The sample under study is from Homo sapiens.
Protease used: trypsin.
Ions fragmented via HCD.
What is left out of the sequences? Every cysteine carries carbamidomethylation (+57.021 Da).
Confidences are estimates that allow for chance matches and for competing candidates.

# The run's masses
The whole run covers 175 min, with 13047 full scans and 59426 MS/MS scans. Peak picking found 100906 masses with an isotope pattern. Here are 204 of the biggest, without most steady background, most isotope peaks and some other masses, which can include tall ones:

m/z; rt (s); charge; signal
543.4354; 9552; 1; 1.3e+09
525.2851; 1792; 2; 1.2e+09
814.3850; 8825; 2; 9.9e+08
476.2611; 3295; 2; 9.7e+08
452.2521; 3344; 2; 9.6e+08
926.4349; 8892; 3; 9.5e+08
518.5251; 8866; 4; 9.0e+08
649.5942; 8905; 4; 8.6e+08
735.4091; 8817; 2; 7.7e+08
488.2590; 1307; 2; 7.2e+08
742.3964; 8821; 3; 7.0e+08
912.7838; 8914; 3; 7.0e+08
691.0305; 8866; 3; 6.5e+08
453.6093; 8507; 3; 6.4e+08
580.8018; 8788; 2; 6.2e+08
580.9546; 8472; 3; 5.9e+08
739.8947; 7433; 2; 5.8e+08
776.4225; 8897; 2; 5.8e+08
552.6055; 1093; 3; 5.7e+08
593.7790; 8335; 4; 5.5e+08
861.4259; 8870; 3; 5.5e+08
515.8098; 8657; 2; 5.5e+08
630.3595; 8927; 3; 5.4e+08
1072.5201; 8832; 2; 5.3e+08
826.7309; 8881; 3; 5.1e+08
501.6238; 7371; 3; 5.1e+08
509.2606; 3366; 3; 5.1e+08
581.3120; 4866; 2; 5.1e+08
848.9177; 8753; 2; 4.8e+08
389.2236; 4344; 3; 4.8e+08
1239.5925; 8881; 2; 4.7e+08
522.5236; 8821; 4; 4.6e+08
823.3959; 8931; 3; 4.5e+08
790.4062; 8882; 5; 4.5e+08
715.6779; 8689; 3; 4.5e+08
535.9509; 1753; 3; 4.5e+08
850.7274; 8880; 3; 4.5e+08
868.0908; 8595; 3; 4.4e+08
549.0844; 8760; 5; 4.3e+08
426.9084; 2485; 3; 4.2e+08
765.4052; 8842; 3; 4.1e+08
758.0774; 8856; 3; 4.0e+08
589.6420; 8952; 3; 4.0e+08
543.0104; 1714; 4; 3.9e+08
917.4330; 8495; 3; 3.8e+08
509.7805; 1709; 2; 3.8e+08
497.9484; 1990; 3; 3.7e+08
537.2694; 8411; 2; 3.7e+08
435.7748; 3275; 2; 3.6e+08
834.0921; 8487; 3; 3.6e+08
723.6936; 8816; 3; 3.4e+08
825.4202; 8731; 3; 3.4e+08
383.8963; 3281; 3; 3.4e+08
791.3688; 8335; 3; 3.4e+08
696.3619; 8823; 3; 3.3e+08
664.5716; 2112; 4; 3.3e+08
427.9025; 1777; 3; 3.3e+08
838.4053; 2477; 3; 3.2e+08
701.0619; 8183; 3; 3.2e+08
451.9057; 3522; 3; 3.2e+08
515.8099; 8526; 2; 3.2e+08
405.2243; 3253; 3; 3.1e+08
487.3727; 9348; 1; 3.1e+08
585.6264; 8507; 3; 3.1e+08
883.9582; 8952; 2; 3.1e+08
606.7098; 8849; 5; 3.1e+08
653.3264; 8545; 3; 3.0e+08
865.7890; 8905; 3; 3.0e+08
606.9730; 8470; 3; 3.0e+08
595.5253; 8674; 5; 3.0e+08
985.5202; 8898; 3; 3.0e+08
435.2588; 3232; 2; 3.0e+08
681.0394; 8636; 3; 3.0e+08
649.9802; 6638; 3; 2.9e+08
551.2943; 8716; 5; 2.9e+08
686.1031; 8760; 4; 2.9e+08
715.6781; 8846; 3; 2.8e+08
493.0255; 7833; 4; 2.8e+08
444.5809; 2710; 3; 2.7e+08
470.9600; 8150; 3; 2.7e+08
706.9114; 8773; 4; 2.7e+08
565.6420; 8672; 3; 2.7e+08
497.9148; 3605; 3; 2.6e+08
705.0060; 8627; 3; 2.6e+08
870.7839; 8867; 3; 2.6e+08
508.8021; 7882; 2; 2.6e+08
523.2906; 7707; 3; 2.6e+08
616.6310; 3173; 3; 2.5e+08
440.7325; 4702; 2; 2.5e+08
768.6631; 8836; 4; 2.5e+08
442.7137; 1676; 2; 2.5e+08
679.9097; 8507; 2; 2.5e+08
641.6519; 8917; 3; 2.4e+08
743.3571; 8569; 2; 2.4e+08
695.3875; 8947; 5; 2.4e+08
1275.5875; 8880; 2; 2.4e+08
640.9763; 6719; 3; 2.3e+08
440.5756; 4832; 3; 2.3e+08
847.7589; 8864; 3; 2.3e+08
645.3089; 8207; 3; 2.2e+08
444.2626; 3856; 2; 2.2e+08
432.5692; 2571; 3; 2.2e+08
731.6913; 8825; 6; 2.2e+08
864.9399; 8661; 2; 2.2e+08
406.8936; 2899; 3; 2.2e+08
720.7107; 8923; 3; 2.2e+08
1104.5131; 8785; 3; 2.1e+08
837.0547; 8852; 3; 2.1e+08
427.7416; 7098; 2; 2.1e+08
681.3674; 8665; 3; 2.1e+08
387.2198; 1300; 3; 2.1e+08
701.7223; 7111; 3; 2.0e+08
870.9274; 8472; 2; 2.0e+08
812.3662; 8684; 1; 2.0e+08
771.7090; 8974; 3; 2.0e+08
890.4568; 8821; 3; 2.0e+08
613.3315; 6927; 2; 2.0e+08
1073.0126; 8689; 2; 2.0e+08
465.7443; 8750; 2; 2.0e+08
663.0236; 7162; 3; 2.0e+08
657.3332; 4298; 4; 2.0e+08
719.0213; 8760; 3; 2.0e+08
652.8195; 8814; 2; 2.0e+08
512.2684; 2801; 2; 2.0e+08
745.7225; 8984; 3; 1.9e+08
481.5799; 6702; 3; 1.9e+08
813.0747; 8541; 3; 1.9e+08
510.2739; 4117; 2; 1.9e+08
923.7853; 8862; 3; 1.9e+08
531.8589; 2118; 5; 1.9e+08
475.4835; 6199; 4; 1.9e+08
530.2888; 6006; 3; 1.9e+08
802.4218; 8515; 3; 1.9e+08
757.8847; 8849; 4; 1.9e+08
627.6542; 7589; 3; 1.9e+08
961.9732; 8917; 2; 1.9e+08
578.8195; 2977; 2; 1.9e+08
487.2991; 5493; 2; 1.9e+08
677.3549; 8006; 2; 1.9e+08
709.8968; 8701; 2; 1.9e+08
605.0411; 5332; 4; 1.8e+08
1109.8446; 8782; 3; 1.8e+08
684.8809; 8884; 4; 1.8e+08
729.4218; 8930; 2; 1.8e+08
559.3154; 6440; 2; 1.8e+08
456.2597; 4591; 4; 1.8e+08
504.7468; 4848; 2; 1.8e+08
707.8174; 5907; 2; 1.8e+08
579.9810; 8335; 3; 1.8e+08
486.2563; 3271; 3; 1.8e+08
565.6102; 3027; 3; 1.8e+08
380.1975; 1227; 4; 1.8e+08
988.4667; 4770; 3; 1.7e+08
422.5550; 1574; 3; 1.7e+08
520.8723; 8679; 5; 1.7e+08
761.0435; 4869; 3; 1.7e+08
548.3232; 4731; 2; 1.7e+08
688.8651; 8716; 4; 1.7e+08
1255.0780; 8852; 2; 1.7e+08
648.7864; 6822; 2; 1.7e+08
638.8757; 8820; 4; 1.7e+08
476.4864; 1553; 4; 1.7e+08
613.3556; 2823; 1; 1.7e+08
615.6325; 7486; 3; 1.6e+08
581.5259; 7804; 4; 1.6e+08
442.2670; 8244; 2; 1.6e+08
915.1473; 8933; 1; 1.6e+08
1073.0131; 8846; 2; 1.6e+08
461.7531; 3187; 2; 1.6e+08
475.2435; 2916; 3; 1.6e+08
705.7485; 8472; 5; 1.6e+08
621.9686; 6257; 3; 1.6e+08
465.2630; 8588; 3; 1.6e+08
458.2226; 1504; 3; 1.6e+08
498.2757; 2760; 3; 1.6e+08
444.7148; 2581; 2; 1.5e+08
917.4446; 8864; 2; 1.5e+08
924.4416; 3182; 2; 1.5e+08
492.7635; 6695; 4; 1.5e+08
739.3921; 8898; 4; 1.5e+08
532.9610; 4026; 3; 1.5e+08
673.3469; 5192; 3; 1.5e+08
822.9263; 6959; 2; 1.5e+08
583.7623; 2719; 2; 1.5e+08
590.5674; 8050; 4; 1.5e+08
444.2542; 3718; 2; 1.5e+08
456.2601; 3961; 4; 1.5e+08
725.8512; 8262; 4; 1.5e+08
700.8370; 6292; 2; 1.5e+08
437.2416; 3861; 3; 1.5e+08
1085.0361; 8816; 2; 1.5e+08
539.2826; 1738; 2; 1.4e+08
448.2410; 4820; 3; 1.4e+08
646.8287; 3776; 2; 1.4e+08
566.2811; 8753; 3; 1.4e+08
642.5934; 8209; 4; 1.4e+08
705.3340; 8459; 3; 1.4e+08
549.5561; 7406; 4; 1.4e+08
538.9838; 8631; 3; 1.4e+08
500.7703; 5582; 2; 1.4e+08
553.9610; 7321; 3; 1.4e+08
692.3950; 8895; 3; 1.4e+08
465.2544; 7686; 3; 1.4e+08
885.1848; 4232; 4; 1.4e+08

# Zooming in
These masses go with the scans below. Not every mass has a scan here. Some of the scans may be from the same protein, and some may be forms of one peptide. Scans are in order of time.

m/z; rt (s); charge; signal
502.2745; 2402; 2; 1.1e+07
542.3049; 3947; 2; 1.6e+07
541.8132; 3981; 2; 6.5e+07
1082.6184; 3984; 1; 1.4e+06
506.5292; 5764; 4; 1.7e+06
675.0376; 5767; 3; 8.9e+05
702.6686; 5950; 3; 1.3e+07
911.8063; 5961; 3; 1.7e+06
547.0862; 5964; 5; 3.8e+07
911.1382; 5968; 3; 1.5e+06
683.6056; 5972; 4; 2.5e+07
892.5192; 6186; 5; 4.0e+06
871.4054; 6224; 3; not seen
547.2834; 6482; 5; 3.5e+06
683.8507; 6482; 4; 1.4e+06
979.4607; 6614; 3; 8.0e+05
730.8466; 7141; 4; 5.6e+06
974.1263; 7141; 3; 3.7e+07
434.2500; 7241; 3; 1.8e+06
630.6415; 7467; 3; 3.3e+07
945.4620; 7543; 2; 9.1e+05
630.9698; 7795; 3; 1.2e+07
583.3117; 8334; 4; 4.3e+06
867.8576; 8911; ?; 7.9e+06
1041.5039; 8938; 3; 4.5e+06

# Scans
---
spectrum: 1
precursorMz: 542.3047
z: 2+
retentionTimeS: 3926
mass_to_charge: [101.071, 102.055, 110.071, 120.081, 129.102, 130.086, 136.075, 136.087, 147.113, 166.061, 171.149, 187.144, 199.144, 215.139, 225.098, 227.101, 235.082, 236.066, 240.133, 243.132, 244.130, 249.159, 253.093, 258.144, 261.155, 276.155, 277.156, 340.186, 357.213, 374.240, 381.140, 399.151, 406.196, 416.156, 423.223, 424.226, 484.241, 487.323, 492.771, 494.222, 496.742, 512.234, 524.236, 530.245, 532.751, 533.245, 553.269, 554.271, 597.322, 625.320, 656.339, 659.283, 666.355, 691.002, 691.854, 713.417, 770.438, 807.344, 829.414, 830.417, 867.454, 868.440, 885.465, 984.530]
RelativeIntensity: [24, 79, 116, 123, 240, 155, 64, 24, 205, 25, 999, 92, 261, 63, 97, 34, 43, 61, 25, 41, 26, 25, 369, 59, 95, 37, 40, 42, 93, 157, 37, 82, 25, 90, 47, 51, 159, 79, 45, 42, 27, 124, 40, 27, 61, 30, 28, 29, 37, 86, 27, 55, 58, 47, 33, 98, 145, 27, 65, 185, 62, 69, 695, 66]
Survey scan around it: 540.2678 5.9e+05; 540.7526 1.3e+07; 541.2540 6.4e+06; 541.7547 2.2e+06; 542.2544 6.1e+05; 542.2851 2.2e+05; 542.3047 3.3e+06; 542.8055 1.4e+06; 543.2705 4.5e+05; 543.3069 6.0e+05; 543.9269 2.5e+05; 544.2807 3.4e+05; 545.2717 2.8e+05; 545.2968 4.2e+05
Matches:
1) VVN[+0.9840]GPEILNK - very high, 99%
From: Vesicle-fusing ATPase (NSF, P46459)
Fragment assignments:
- 147.113: y1
- 261.155: y2
- 374.240: y3
- 487.323: y4
- 713.417: y6
- 357.213: y6^2+
- 770.438: y7
- 885.465: y8
- 984.530: y9
- 492.771: y9^2+
- 199.144: b2
- 129.102: y1-H2O
- 130.086: y1-NH3
- 244.130: y2-NH3
- 867.454: y8-H2O
- 868.440: y8-NH3
- 171.149: a2
- 215.139: internal EI-CO
- 227.101: internal PE
- 243.132: internal EI
- 340.186: internal PEI
- 399.151: internal N[+0.9840]GPE
- 102.055: imm. E

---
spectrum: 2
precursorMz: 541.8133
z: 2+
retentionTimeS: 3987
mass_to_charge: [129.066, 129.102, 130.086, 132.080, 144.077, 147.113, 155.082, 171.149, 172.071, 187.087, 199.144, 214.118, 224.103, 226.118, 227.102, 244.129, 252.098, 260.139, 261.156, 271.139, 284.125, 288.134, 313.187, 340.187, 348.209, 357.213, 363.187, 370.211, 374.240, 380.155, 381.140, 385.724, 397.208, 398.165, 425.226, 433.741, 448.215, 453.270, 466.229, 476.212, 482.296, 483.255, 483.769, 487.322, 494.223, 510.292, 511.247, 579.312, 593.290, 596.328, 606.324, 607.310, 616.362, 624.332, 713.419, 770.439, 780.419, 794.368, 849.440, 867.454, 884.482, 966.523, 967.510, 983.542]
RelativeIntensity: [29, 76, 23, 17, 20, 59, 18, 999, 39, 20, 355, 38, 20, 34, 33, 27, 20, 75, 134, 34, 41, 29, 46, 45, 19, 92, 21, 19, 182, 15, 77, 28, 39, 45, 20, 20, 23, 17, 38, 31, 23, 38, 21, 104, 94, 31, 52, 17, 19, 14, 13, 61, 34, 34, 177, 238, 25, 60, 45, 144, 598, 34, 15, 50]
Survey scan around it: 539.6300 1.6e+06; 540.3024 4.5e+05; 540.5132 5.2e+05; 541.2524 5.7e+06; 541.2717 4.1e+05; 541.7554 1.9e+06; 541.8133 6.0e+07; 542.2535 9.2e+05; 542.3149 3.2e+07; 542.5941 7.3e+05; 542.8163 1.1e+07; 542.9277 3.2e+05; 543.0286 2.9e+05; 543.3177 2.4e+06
Compared with scan 1, the neutral mass is about 0.98 Da lighter. Shared peaks include scan 1's b2, y1, y2, y3, y4, y6, y6^2+ and y7. Moved by the same mass: that scan's y8 to 884.482, y9 to 983.542.
Matches:
1) VVNGPEILNK - very high, 99%
From: Vesicle-fusing ATPase (NSF, P46459)
Fragment assignments:
- 147.113: y1
- 261.156: y2
- 374.240: y3
- 487.322: y4
- 616.362: y5
- 713.419: y6
- 357.213: y6^2+
- 770.439: y7
- 385.724: y7^2+
- 884.482: y8
- 983.542: y9
- 199.144: b2
- 313.187: b3
- 370.211: b4
- 129.102: y1-H2O
- 130.086: y1-NH3
- 244.129: y2-NH3
- 348.209: y6-H2O^2+
- 867.454: y8-NH3
- 433.741: y8-H2O^2+
- 966.523: y9-NH3
- 483.769: y9-NH3^2+
- 171.149: a2
- 144.077: internal NG-CO
- 155.082: internal GP
- 172.071: internal NG
- 214.118: internal VN
- 227.102: internal PE
- 271.139: internal VNG
- 284.125: internal GPE
- 340.187: internal PEI
- 397.208: internal GPEI
- 398.165: internal NGPE
- 453.270: internal PEIL

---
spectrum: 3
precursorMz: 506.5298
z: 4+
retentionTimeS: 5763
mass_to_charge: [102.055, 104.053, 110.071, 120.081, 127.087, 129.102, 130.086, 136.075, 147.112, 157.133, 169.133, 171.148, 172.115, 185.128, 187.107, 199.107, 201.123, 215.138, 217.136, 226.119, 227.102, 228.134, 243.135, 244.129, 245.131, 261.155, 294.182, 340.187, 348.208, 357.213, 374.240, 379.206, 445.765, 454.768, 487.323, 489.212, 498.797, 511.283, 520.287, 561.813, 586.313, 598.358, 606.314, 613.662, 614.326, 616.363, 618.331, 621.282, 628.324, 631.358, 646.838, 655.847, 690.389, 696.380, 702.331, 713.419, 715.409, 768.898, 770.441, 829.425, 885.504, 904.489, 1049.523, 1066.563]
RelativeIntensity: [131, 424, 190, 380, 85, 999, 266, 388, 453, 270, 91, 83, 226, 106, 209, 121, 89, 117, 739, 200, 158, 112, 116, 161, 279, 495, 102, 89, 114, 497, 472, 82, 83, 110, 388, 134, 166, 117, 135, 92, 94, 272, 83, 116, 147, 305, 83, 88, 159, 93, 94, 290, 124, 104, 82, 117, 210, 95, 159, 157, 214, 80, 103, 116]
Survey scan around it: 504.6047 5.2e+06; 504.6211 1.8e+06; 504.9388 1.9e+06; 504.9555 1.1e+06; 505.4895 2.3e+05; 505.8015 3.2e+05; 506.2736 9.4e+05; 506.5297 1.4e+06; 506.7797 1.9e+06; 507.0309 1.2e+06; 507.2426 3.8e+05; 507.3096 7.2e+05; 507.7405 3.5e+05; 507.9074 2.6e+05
Compared with scan 1, this peptide measures about 939.50 Da heavier. Recurring here: scan 1's y1, y2, y3, y4, y6, y6^2+ and y7.
Matches:
1) MLNAREPKVVN[+0.9840]GPEILNK - high, 95%
From: Vesicle-fusing ATPase (NSF, P46459)
Fragment assignments:
- 147.112: y1
- 261.155: y2
- 374.240: y3
- 487.323: y4
- 616.363: y5
- 713.419: y6
- 357.213: y6^2+
- 770.441: y7
- 631.358: y17^3+
- 245.131: b2
- 586.313: b5
- 520.287: b9^2+
- 655.847: b12^2+
- 768.898: b14^2+
- 129.102: y1-H2O
- 130.086: y1-NH3
- 244.129: y2-NH3
- 598.358: y5-H2O
- 348.208: y6-H2O^2+
- 511.283: b9-H2O^2+
- 618.331: b11-H2O^2+
- 646.838: b12-H2O^2+
- 217.136: a2
- 199.107: internal EP-CO
- 215.138: internal EI-CO
- 227.102: internal EP
- 228.134: internal LN
- 243.135: internal EI
- 340.187: internal PEI
- 102.055: imm. E
- 104.053: imm. M

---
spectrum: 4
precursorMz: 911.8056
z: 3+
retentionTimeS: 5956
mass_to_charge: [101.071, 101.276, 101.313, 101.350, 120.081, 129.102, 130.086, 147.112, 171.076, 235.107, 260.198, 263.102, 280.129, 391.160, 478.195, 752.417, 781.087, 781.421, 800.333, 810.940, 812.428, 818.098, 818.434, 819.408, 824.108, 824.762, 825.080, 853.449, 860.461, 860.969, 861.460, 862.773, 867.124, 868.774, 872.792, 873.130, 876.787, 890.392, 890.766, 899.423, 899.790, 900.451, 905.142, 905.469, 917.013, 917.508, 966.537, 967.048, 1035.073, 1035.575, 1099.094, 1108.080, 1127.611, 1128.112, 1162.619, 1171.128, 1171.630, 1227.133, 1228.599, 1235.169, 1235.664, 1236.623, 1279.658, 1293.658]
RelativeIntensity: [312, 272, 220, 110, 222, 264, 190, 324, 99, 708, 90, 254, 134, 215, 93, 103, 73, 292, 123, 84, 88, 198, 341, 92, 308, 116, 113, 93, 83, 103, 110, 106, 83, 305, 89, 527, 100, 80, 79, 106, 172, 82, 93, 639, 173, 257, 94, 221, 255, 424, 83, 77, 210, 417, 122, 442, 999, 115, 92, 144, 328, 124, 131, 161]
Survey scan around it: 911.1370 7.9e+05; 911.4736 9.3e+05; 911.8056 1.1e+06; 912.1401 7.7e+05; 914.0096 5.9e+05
Matches:
1) DFQSGQHVIVRTSPNHRYTFTLK isolated at M+2 - very high, 99%
From: Vesicle-fusing ATPase (NSF, P46459)
Fragment assignments:
- 147.112: y1
- 260.198: y2
- 810.940: y13^2+
- 860.461: y14^2+
- 917.013: y15^2+
- 966.537: y16^2+
- 1035.073: y17^2+
- 1099.094: y18^2+
- 1127.611: y19^2+
- 1171.128: y20^2+
- 781.087: y20^3+
- 1235.169: y21^2+
- 872.792: y22^3+
- 263.102: b2
- 391.160: b3
- 478.195: b4
- 800.333: b7
- 1236.623: b21^2+
- 129.102: y1-H2O
- 130.086: y1-NH3
- 1162.619: y9-NH3
- 235.107: a2
- 905.142: p-H2O^3+
- 905.469: p-NH3^3+
- 101.071: imm. Q
- 120.081: imm. F
- 781.421: y20^3+ isotope
- 860.969: y14^2+ isotope
- 873.130: y22^3+ isotope
- 917.508: y15^2+ isotope
- 1035.575: y17^2+ isotope
- 1128.112: y19^2+ isotope
- 1171.630: y20^2+ isotope
- 1235.664: y21^2+ isotope

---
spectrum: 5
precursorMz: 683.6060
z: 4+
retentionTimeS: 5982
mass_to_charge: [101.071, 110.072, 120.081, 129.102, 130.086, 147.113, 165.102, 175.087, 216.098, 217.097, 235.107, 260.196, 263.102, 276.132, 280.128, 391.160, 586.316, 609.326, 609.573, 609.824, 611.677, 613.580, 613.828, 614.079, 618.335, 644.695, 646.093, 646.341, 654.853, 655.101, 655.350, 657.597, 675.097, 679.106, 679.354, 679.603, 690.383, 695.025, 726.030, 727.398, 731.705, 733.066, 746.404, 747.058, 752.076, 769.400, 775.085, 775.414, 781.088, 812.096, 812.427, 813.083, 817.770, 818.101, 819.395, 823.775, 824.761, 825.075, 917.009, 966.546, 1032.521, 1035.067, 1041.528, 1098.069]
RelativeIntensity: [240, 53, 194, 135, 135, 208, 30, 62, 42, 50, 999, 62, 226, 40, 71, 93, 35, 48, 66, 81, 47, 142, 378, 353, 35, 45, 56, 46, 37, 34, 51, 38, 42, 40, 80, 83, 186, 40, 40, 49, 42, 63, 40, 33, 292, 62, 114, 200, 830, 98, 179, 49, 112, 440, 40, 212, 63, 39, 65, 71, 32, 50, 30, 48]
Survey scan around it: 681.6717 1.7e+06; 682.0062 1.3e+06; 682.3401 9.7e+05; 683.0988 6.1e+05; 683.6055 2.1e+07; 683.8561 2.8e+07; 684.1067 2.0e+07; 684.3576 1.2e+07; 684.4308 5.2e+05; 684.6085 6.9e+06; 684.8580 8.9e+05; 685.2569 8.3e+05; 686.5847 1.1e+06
Matches:
1) DFQSGQHVIVRTSPNHRYTFTLK - high, 90%
From: Vesicle-fusing ATPase (NSF, P46459)
Fragment assignments:
- 147.113: y1
- 260.196: y2
- 917.009: y15^2+
- 611.677: y15^3+
- 966.546: y16^2+
- 644.695: y16^3+
- 1035.067: y17^2+
- 690.383: y17^3+
- 733.066: y18^3+
- 752.076: y19^3+
- 781.088: y20^3+
- 823.775: y21^3+
- 654.853: y22^4+
- 263.102: b2
- 391.160: b3
- 129.102: y1-H2O
- 130.086: y1-NH3
- 235.107: a2
- 679.106: p-H2O^4+
- 679.354: p-NH3^4+
- 216.098: internal QS
- 276.132: internal FQ
- 101.071: imm. Q
- 110.072: imm. H
- 120.081: imm. F
- 655.101: y22^4+ isotope
- 655.350: y22^4+ 2nd isotope
- 679.603: p-NH3^4+ isotope

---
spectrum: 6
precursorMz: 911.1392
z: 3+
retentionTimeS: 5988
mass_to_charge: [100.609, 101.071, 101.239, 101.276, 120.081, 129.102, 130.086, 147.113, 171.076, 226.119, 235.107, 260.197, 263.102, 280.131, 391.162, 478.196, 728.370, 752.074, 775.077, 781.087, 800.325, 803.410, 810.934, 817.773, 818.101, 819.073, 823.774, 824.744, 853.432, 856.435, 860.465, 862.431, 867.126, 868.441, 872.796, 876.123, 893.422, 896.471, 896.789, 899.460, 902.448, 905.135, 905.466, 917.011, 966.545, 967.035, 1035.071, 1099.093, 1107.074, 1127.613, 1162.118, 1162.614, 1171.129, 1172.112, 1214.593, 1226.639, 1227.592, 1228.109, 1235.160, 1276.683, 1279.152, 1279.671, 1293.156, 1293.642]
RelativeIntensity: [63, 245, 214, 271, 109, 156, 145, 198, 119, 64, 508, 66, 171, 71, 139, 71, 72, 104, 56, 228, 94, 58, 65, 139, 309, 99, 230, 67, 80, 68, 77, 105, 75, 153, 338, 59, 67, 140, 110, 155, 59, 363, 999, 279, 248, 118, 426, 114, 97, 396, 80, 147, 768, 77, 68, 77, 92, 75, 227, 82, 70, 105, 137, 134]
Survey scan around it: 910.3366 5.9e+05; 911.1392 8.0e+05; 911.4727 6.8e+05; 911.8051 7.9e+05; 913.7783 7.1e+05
Same neutral mass as scan 5, in a different charge state and at about the same time. Shared peaks include scan 5's b3, y1, y2, y15^2+, y16^2+, y17^2+, y20^3+ and y21^3+.
Matches:
1) DFQSGQHVIVRTSPNHRYTFTLK - very high, 99%
From: Vesicle-fusing ATPase (NSF, P46459)
Fragment assignments:
- 147.113: y1
- 260.197: y2
- 1276.683: y10
- 810.934: y13^2+
- 860.465: y14^2+
- 917.011: y15^2+
- 966.545: y16^2+
- 1035.071: y17^2+
- 1099.093: y18^2+
- 1127.613: y19^2+
- 1171.129: y20^2+
- 781.087: y20^3+
- 1235.160: y21^2+
- 823.774: y21^3+
- 872.796: y22^3+
- 263.102: b2
- 391.162: b3
- 478.196: b4
- 800.325: b7
- 728.370: b13^2+
- 902.448: b16^2+
- 1293.156: b22^2+
- 129.102: y1-H2O
- 130.086: y1-NH3
- 1162.118: y20-H2O^2+
- 1226.639: y21-NH3^2+
- 1228.109: b21-NH3^2+
- 235.107: a2
- 905.135: p-H2O^3+
- 905.466: p-NH3^3+
- 101.071: imm. Q
- 120.081: imm. F
- 1162.614: y20-H2O^2+ isotope

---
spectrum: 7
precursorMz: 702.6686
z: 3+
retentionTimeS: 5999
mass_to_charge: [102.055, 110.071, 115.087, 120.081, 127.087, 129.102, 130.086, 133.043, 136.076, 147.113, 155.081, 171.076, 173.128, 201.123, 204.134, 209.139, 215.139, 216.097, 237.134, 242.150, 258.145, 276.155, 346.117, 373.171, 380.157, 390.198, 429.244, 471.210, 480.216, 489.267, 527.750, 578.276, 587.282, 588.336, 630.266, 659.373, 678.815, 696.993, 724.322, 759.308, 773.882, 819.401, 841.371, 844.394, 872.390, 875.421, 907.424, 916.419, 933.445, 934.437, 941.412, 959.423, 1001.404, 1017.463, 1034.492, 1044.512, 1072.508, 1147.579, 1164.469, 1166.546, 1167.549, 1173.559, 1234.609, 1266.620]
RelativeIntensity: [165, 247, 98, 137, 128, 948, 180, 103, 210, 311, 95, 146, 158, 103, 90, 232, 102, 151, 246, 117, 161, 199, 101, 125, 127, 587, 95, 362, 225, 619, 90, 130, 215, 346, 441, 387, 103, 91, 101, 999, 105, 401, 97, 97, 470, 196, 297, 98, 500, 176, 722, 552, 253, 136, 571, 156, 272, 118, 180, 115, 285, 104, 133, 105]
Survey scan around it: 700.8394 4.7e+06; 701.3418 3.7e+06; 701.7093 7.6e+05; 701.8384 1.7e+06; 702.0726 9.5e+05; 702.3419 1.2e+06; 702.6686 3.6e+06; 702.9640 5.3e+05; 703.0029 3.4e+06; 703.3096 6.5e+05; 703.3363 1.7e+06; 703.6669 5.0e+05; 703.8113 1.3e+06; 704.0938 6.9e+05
Matches:
1) RCPTDELSLTNCAVVNEK - very high, 99%
From: Vesicle-fusing ATPase (NSF, P46459)
Fragment assignments:
- 147.113: y1
- 276.155: y2
- 390.198: y3
- 489.267: y4
- 588.336: y5
- 659.373: y6
- 819.401: y7
- 933.445: y8
- 1034.492: y9
- 1147.579: y10
- 1234.609: y11
- 630.266: b5
- 759.308: b6
- 380.157: b6^2+
- 872.390: b7
- 959.423: b8
- 480.216: b8^2+
- 1072.508: b9
- 1173.559: b10
- 587.282: b10^2+
- 724.322: b12^2+
- 129.102: y1-H2O
- 130.086: y1-NH3
- 258.145: y2-H2O
- 373.171: y3-NH3
- 916.419: y8-NH3
- 1017.463: y9-NH3
- 941.412: b8-H2O
- 471.210: b8-H2O^2+
- 527.750: b9-H2O^2+
- 578.276: b10-H2O^2+
- 844.394: a7
- 1044.512: a9
- 696.993: p-NH3^3+
- 173.128: internal LS-CO
- 201.123: internal LS
- 215.139: internal LT
- 216.097: internal TN
- 346.117: internal NCA
- 102.055: imm. E
- 133.043: imm. C(cam)

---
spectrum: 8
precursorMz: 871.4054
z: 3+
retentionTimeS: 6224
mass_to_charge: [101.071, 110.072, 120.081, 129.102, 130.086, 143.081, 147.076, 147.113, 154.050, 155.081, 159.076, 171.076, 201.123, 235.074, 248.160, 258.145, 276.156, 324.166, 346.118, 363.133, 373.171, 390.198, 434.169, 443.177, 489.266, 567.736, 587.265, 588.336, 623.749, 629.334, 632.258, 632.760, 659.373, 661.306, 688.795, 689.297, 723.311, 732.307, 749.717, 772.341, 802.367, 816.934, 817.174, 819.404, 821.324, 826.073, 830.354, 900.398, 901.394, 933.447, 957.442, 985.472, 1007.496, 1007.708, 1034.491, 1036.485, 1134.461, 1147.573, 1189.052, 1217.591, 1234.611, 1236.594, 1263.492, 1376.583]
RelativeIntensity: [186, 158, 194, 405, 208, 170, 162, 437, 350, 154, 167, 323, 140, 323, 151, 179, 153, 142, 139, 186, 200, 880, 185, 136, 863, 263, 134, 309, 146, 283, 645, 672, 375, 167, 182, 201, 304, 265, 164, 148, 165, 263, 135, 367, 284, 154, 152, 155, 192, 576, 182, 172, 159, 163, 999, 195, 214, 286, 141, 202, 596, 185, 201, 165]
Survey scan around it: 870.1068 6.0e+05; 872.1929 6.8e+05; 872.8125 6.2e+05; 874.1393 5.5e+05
Matches:
1) SM[+15.9949]QAARCPTDELSLTNCAVVNEK isolated at M+2 - very high, 99%
From: Vesicle-fusing ATPase (NSF, P46459)
Fragment assignments:
- 147.113: y1
- 276.156: y2
- 390.198: y3
- 489.266: y4
- 588.336: y5
- 659.373: y6
- 819.404: y7
- 933.447: y8
- 1034.491: y9
- 1147.573: y10
- 1234.611: y11
- 235.074: b2
- 363.133: b3
- 434.169: b4
- 661.306: b6
- 1134.461: b10
- 567.736: b10^2+
- 1263.492: b11
- 632.258: b11^2+
- 1376.583: b12
- 688.795: b12^2+
- 732.307: b13^2+
- 129.102: y1-H2O
- 130.086: y1-NH3
- 258.145: y2-H2O
- 373.171: y3-NH3
- 802.367: y7-NH3
- 1217.591: y11-NH3
- 171.076: b2-CH4SO
- 623.749: b11-NH3^2+
- 723.311: b13-H2O^2+
- 143.081: internal AA
- 201.123: internal LS
- 346.118: internal NCA
- 443.177: internal PTDE
- 101.071: imm. Q
- 632.760: b11^2+ isotope
- 689.297: b12^2+ isotope

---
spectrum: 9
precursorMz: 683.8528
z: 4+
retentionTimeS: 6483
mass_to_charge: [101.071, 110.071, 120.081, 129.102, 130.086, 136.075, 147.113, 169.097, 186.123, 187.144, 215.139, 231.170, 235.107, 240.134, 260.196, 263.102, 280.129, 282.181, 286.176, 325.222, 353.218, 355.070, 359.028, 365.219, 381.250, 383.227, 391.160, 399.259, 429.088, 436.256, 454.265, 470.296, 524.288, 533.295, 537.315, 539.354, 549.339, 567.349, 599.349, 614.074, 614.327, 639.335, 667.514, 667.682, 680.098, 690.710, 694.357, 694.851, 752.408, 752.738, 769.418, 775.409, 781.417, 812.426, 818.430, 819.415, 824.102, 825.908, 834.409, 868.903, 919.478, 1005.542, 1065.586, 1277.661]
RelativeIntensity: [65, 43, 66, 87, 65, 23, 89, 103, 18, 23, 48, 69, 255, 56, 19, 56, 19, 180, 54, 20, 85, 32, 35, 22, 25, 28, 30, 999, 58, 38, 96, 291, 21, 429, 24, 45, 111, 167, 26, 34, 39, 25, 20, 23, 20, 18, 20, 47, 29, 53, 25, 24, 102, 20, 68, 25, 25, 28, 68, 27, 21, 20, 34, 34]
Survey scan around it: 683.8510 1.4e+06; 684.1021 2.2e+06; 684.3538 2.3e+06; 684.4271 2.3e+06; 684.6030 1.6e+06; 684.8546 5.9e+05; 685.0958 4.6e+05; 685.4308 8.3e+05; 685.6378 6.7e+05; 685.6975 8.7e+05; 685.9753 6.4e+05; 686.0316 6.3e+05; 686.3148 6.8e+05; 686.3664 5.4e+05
Against scan 6, the neutral mass is about 0.99 Da heavier. Shared peaks include scan 6's b2, b3, y1 and y2. Shifted by that mass, divided by the ion's charge: scan 6's y10 to 1277.661, y20^3+ to 781.417, y21^3+ to 824.102.
Matches:
1) DFQSGQHVIVRTSPN[+0.9840]HRYTFTLK - high, 90%
From: Vesicle-fusing ATPase (NSF, P46459)
Fragment assignments:
- 147.113: y1
- 260.196: y2
- 1065.586: y8
- 533.295: y8^2+
- 1277.661: y10
- 639.335: y10^2+
- 690.710: y17^3+
- 752.408: y19^3+
- 781.417: y20^3+
- 824.102: y21^3+
- 263.102: b2
- 391.160: b3
- 834.409: b15^2+
- 129.102: y1-H2O
- 130.086: y1-NH3
- 524.288: y8-H2O^2+
- 235.107: a2
- 101.071: imm. Q
- 110.071: imm. H
- 120.081: imm. F
- 136.075: imm. Y
- 752.738: y19^3+ isotope

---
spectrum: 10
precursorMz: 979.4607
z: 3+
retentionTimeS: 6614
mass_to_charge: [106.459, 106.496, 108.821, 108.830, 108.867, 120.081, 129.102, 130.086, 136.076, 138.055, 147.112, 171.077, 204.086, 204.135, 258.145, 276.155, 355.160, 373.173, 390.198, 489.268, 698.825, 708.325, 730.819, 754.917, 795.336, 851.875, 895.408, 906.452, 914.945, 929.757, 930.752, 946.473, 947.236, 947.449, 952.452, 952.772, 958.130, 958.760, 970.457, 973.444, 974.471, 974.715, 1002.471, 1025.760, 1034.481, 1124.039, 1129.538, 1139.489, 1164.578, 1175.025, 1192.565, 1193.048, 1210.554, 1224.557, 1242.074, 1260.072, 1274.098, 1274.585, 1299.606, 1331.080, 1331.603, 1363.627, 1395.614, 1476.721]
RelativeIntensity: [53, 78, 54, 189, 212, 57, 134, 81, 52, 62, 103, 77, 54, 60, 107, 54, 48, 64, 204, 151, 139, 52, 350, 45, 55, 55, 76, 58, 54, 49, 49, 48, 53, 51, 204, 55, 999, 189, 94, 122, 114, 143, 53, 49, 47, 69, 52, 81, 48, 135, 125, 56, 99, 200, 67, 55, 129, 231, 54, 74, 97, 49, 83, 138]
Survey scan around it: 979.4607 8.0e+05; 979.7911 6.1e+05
Compared with scan 7, this peptide measures about 830.38 Da heavier. Shared peaks include that scan's y1, y2, y3, y4 and y9. Shifted by that mass, divided by the ion's charge: scan 7's b6^2+ to 795.336 (b14^2+ here), b8^2+ to 895.408 (b16^2+ here), b10^2+ to 1002.471 (b18^2+ here), b12^2+ to 1139.489 (b20^2+ here).
Matches:
1) [+42.0106]-AGRSM[+15.9949]QAARCPTDELSLTNCAVVNEK - very high, 99%
From: Vesicle-fusing ATPase (NSF, P46459)
Fragment assignments:
- 147.112: y1
- 276.155: y2
- 390.198: y3
- 489.268: y4
- 1034.481: y9
- 1476.721: y13
- 171.077: b2
- 730.819: b13^2+
- 795.336: b14^2+
- 851.875: b15^2+
- 895.408: b16^2+
- 1002.471: b18^2+
- 1139.489: b20^2+
- 1175.025: b21^2+
- 1224.557: b22^2+
- 1274.098: b23^2+
- 1395.614: b25^2+
- 129.102: y1-H2O
- 130.086: y1-NH3
- 258.145: y2-H2O
- 373.173: y3-NH3
- 970.457: b9-NH3
- 958.130: p-CH4SO^3+
- 973.444: p-H2O^3+

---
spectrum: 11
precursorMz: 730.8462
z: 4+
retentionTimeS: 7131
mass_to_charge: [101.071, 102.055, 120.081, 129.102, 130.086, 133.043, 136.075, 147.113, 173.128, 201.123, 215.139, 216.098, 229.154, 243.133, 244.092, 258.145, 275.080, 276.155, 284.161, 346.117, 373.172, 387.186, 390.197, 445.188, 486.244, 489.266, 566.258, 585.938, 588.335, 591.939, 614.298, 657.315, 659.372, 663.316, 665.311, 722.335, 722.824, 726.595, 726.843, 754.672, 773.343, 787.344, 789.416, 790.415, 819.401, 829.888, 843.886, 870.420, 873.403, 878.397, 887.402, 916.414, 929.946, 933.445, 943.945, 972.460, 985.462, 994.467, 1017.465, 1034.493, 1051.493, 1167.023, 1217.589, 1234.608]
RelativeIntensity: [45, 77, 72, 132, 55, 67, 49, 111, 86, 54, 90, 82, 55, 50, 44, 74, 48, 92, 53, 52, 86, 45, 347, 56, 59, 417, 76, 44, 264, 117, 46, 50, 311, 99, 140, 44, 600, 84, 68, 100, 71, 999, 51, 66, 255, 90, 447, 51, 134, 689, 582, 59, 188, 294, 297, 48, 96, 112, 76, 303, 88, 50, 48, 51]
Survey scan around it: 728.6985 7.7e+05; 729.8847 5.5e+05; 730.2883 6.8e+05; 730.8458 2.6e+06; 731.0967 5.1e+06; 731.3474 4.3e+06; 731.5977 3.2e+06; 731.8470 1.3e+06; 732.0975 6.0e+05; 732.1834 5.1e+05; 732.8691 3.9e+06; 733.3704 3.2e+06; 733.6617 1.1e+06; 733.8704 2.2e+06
Relative to scan 10, the neutral mass is about 16.00 Da lighter. Shared peaks include that scan's y1, y2, y3, y4 and y9. Shifted by that mass, divided by the ion's charge: that scan's b13^2+ to 722.824, b14^2+ to 787.344, b15^2+ to 843.886, b16^2+ to 887.402, b18^2+ to 994.467.
Matches:
1) [+42.0106]-AGRSMQAARCPTDELSLTNCAVVNEK - very high, 99%
From: Vesicle-fusing ATPase (NSF, P46459)
Fragment assignments:
- 147.113: y1
- 276.155: y2
- 390.197: y3
- 489.266: y4
- 588.335: y5
- 659.372: y6
- 819.401: y7
- 933.445: y8
- 1034.493: y9
- 1234.608: y11
- 486.244: b9^2+
- 566.258: b10^2+
- 665.311: b12^2+
- 722.824: b13^2+
- 787.344: b14^2+
- 843.886: b15^2+
- 887.402: b16^2+
- 591.939: b16^3+
- 943.945: b17^2+
- 994.467: b18^2+
- 663.316: b18^3+
- 1051.493: b19^2+
- 754.672: b20^3+
- 1167.023: b21^2+
- 129.102: y1-H2O
- 130.086: y1-NH3
- 258.145: y2-H2O
- 373.172: y3-NH3
- 916.414: y8-NH3
- 1017.465: y9-NH3
- 1217.589: y11-NH3
- 878.397: b16-H2O^2+
- 985.462: b18-H2O^2+
- 726.595: p-NH3^4+
- 173.128: internal LS-CO
- 201.123: internal LS
- 215.139: internal LT
- 216.098: internal TN
- 243.133: internal EL
- 244.092: internal NE
- 275.080: internal NC
- 346.117: internal NCA
- 445.188: internal NCAV
- 101.071: imm. Q
- 102.055: imm. E
- 133.043: imm. C(cam)
- 726.843: p-NH3^4+ isotope

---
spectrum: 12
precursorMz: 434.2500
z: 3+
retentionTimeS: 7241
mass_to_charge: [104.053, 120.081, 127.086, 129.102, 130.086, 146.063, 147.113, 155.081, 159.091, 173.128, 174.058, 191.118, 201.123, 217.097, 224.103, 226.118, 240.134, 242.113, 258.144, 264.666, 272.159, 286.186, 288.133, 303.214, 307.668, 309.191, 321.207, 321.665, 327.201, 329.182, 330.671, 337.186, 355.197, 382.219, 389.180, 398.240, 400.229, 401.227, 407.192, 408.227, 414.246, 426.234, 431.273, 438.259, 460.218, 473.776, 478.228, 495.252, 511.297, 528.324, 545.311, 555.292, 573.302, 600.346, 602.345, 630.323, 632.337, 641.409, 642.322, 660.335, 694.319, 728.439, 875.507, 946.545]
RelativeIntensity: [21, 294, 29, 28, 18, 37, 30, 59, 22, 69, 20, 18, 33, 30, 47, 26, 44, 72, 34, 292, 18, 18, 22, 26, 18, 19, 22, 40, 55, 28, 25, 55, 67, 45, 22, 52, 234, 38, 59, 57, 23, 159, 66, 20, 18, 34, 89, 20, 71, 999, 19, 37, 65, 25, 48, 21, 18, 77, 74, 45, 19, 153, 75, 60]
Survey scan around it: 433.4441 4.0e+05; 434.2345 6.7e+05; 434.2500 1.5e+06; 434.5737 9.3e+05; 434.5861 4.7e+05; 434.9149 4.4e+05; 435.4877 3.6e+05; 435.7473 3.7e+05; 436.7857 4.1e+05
Matches:
1) PGSIAFSLPQRK - very high, 99%
From: Vesicle-fusing ATPase (NSF, P46459)
Fragment assignments:
- 147.113: y1
- 303.214: y2
- 431.273: y3
- 528.324: y4
- 264.666: y4^2+
- 641.409: y5
- 321.207: y5^2+
- 728.439: y6
- 875.507: y7
- 438.259: y7^2+
- 946.545: y8
- 473.776: y8^2+
- 602.345: y11^2+
- 155.081: b2
- 242.113: b3
- 355.197: b4
- 426.234: b5
- 573.302: b6
- 660.335: b7
- 129.102: y1-H2O
- 130.086: y1-NH3
- 286.186: y2-NH3
- 414.246: y3-NH3
- 511.297: y4-NH3
- 224.103: b3-H2O
- 337.186: b4-H2O
- 408.227: b5-H2O
- 555.292: b6-H2O
- 642.322: b7-H2O
- 127.086: a2
- 327.201: a4
- 398.240: a5
- 545.311: a6
- 632.337: a7
- 173.128: internal SI-CO
- 201.123: internal SI
- 226.118: internal PQ
- 240.134: internal GSI-H2O
- 258.144: internal GSI
- 272.159: internal SIA
- 329.182: internal GSIA
- 382.219: internal PQR
- 120.081: imm. F

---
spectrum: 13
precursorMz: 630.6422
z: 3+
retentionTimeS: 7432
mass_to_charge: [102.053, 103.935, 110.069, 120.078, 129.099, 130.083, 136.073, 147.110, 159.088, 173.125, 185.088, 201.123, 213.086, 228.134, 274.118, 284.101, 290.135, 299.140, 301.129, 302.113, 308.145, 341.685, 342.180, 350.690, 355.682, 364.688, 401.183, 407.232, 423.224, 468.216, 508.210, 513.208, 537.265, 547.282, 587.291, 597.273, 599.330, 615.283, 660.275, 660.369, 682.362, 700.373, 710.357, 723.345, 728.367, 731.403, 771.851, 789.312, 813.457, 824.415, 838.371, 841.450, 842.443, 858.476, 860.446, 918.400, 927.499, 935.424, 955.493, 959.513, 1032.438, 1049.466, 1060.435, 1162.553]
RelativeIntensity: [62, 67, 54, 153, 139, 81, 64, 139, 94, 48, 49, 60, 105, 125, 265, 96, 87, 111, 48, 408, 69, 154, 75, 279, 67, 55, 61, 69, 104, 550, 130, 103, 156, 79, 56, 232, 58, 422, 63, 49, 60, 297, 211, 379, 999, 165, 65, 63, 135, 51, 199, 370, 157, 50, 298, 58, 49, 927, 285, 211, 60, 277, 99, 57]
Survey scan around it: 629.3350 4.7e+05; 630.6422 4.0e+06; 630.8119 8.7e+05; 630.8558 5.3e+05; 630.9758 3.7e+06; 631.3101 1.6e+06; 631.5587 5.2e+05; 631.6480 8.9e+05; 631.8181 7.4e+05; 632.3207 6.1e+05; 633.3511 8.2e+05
Matches:
1) ENRQSIINPDWNFEK - very high, 99%
From: Vesicle-fusing ATPase (NSF, P46459)
Fragment assignments:
- 423.224: y3
- 537.265: y4
- 723.345: y5
- 838.371: y6
- 935.424: y7
- 468.216: y7^2+
- 1049.466: y8
- 1162.553: y9
- 615.283: b5
- 308.145: b5^2+
- 728.367: b6
- 364.688: b6^2+
- 841.450: b7
- 955.493: b8
- 918.400: y7-NH3
- 1032.438: y8-NH3
- 597.273: b5-H2O
- 299.140: b5-H2O^2+
- 710.357: b6-H2O
- 355.682: b6-H2O^2+
- 587.291: a5
- 700.373: a6
- 813.457: a7
- 927.499: a8
- 201.123: internal SI
- 213.086: internal PD
- 228.134: internal IN
- 301.129: internal WN
- 513.208: internal NPDW
- 660.275: internal PDWNF
- 120.078: imm. F
Likely also present: DWVEALNQASK [z=2] - b2 302.113, b3 401.183, y5 547.282, y6 660.369, y7 731.403, y8 860.446, y9 959.513

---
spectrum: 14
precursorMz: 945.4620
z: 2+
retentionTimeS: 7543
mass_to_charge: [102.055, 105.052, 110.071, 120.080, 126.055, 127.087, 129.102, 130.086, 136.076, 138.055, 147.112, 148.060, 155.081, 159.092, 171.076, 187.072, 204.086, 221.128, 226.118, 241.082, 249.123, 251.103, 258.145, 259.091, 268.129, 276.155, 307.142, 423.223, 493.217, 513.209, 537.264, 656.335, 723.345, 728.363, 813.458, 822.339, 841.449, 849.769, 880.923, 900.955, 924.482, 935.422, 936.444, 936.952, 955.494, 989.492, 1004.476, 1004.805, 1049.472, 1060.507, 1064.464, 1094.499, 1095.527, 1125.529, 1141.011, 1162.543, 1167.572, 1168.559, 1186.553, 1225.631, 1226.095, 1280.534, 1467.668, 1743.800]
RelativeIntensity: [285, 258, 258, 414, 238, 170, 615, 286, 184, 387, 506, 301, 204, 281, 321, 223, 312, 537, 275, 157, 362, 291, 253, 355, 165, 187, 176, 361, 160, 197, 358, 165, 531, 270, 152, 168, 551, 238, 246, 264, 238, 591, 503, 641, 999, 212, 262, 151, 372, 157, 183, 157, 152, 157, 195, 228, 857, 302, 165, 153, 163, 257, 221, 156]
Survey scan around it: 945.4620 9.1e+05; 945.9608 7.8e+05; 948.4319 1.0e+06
The same neutral mass as scan 13, in a different charge state, but 2 min later. Shared peaks include that scan's b7, b8, y3, y4, y5, y7, y8 and y9.
Matches:
1) ENRQSIINPDWNFEK - very high, 99%
From: Vesicle-fusing ATPase (NSF, P46459)
Fragment assignments:
- 147.112: y1
- 276.155: y2
- 423.223: y3
- 537.264: y4
- 723.345: y5
- 935.422: y7
- 1049.472: y8
- 1162.543: y9
- 728.363: b6
- 841.449: b7
- 955.494: b8
- 1167.572: b10
- 1743.800: b14
- 129.102: y1-H2O
- 130.086: y1-NH3
- 258.145: y2-H2O
- 102.055: a1
- 813.458: a7
- 936.444: p-H2O^2+
- 936.952: p-NH3^2+
- 513.209: internal NPDW
- 120.080: imm. F
- 159.092: imm. W

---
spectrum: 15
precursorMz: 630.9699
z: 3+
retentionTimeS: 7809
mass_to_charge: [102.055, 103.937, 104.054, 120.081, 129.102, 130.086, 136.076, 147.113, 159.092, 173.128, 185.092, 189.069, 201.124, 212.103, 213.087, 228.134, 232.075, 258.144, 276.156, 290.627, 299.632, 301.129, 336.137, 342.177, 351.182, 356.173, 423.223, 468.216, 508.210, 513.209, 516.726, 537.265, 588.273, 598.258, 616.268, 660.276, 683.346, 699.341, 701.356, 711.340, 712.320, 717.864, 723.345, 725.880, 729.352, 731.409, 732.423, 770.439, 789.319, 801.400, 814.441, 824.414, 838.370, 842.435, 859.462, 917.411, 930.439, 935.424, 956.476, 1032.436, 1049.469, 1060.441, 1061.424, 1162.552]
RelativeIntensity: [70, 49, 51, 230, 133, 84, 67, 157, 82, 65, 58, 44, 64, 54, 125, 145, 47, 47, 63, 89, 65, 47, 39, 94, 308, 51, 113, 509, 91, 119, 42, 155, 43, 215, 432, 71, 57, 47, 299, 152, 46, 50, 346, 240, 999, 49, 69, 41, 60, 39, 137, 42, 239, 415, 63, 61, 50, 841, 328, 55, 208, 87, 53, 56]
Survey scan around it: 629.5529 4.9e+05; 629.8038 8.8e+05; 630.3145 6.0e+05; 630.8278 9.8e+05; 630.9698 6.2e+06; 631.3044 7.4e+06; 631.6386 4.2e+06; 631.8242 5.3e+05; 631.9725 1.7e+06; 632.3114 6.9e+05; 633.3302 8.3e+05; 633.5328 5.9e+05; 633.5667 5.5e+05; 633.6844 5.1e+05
Compared with scan 14, the neutral mass is about 0.98 Da heavier. Shared peaks include scan 14's y1, y2, y3, y4, y5, y7, y8 and y9. Moved by the same mass: scan 14's b6 to 729.352, b7 to 842.435, b8 to 956.476.
Matches:
1) EN[+0.9840]RQSIINPDWNFEK - moderate, 80%
2) ENRQ[+0.9840]SIINPDWNFEK - very low, 10%
Same sequence; the site is what is uncertain.
From: Vesicle-fusing ATPase (NSF, P46459)
Fragment assignments under the best match:
- 147.113: y1
- 276.156: y2
- 423.223: y3
- 537.265: y4
- 723.345: y5
- 838.370: y6
- 935.424: y7
- 468.216: y7^2+
- 1049.469: y8
- 1162.552: y9
- 616.268: b5
- 729.352: b6
- 842.435: b7
- 956.476: b8
- 129.102: y1-H2O
- 130.086: y1-NH3
- 258.144: y2-H2O
- 917.411: y7-H2O
- 1032.436: y8-NH3
- 516.726: y8-NH3^2+
- 598.258: b5-H2O
- 299.632: b5-H2O^2+
- 711.340: b6-H2O
- 712.320: b6-NH3
- 356.173: b6-H2O^2+
- 102.055: a1
- 588.273: a5
- 701.356: a6
- 814.441: a7
- 173.128: internal SI-CO
- 185.092: internal PD-CO
- 201.124: internal SI
- 212.103: internal NP
- 213.087: internal PD
- 228.134: internal IN
- 301.129: internal WN
- 513.209: internal NPDW
- 660.276: internal PDWNF
- 789.319: internal PDWNFE
- 120.081: imm. F
- 159.092: imm. W

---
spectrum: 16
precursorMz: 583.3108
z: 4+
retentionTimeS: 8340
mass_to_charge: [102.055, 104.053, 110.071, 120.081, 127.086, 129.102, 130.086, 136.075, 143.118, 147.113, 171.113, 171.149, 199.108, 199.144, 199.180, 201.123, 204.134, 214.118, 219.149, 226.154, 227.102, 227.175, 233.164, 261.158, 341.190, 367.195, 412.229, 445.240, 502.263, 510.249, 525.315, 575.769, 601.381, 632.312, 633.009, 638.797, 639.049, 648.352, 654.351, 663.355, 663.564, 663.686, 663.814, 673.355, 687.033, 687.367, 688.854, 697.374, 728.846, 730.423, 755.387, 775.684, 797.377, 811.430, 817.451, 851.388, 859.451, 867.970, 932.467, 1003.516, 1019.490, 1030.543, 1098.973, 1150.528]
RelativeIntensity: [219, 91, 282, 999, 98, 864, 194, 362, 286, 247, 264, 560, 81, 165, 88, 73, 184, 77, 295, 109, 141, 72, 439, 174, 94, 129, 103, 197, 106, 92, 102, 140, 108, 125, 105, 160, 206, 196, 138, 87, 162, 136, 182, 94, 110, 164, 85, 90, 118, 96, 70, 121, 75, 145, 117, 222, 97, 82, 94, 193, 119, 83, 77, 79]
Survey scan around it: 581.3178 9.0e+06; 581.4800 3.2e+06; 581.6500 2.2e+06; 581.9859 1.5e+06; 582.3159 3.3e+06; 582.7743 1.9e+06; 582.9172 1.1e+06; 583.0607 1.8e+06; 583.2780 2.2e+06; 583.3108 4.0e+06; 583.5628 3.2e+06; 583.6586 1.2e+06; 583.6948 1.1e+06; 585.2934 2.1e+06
Matches:
1) VVNGPEILN[+0.9840]KYVGESEANIRK - high, 90%
2) VVN[+0.9840]GPEILNKYVGESEANIRK - very low, 5%
Same sequence; the site is what is uncertain.
From: Vesicle-fusing ATPase (NSF, P46459)
Fragment assignments under the best match:
- 147.113: y1
- 601.381: y5
- 730.423: y6
- 817.451: y7
- 1003.516: y9
- 502.263: y9^2+
- 697.374: y12^2+
- 811.430: y14^2+
- 867.970: y15^2+
- 654.351: y17^3+
- 673.355: y18^3+
- 199.144: b2
- 129.102: y1-H2O
- 130.086: y1-NH3
- 688.854: y12-NH3^2+
- 859.451: y15-NH3^2+
- 171.149: a2
- 102.055: imm. E
- 136.075: imm. Y

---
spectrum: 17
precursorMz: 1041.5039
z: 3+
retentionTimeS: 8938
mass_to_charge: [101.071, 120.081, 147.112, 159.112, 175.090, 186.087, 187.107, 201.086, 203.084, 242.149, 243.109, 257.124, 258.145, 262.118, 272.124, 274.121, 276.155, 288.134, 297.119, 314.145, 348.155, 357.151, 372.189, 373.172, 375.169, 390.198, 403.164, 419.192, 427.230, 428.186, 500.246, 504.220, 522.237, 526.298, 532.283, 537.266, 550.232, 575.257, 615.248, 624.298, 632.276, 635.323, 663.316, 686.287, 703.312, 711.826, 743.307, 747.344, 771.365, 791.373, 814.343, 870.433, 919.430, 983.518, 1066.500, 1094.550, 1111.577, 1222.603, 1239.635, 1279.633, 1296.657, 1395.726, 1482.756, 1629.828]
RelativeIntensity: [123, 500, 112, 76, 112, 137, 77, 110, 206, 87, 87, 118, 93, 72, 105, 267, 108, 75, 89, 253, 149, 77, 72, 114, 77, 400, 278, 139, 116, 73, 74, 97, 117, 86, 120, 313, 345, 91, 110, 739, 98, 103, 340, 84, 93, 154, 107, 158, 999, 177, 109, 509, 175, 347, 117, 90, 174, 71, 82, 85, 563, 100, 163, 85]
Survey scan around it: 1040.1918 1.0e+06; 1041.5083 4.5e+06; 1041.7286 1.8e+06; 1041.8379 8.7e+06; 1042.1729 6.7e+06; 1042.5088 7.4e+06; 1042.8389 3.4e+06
Matches:
1) MAAEFIQQFNNQAFSVGQQLVFSFNEK - very high, 99%
From: Vesicle-fusing ATPase (NSF, P46459)
Fragment assignments:
- 147.112: y1
- 276.155: y2
- 390.198: y3
- 537.266: y4
- 624.298: y5
- 771.365: y6
- 870.433: y7
- 983.518: y8
- 1111.577: y9
- 1239.635: y10
- 1296.657: y11
- 1395.726: y12
- 1482.756: y13
- 1629.828: y14
- 203.084: b2
- 274.121: b3
- 403.164: b4
- 550.232: b5
- 663.316: b6
- 791.373: b7
- 919.430: b8
- 1066.500: b9
- 258.145: y2-H2O
- 372.189: y3-H2O
- 373.172: y3-NH3
- 1094.550: y9-NH3
- 1222.603: y10-NH3
- 1279.633: y11-NH3
- 175.090: a2
- 375.169: a4
- 522.237: a5
- 635.323: a6
- 159.112: internal SV-CO
- 186.087: internal GQ
- 187.107: internal SV
- 201.086: internal AE
- 242.149: internal IQ
- 243.109: internal NQ
- 257.124: internal QQ
- 262.118: internal FN
- 272.124: internal AAE
- 314.145: internal NQA
- 348.155: internal AEF
- 357.151: internal NNQ
- 419.192: internal AAEF
- 427.230: internal GQQL
- 428.186: internal NNQA
- 504.220: internal QFNN
- 101.071: imm. Q
- 120.081: imm. F

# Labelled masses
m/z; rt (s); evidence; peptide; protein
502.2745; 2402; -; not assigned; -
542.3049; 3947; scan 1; VVN[+0.9840]GPEILNK; NSF
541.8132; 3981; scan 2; VVNGPEILNK; NSF
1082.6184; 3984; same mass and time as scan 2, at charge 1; VVNGPEILNK; NSF
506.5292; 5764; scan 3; MLNAREPKVVN[+0.9840]GPEILNK; NSF
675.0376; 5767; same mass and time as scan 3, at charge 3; MLNAREPKVVN[+0.9840]GPEILNK; NSF
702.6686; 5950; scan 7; RCPTDELSLTNCAVVNEK; NSF
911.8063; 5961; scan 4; DFQSGQHVIVRTSPNHRYTFTLK isolated at M+2; NSF
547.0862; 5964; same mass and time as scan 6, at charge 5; DFQSGQHVIVRTSPNHRYTFTLK; NSF
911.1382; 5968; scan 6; DFQSGQHVIVRTSPNHRYTFTLK; NSF
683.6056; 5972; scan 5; DFQSGQHVIVRTSPNHRYTFTLK; NSF
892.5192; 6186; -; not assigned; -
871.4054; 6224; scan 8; SM[+15.9949]QAARCPTDELSLTNCAVVNEK isolated at M+2; NSF
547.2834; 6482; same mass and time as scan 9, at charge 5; DFQSGQHVIVRTSPN[+0.9840]HRYTFTLK; NSF
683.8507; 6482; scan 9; DFQSGQHVIVRTSPN[+0.9840]HRYTFTLK; NSF
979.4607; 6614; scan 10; [+42.0106]-AGRSM[+15.9949]QAARCPTDELSLTNCAVVNEK; NSF
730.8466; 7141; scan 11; [+42.0106]-AGRSMQAARCPTDELSLTNCAVVNEK; NSF
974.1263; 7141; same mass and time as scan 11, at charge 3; [+42.0106]-AGRSMQAARCPTDELSLTNCAVVNEK; NSF
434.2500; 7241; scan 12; PGSIAFSLPQRK; NSF
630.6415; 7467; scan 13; ENRQSIINPDWNFEK; NSF
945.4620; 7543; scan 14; ENRQSIINPDWNFEK; NSF
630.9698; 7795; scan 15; EN[+0.9840]RQSIINPDWNFEK (site uncertain); NSF
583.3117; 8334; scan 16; VVNGPEILN[+0.9840]KYVGESEANIRK (site uncertain); NSF
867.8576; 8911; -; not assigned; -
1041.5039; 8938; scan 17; MAAEFIQQFNNQAFSVGQQLVFSFNEK; NSF

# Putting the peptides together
- Scans 1, 2, 3, 4, 5, 6, 7, 8, 9, 10, 11, 12, 13, 14, 15, 16 and 17: 10 peptides of Vesicle-fusing ATPase (NSF, P46459). These scans cover residues 2-50, 57-68, 117-143, 203-217 and 276-304 of its 744 residues.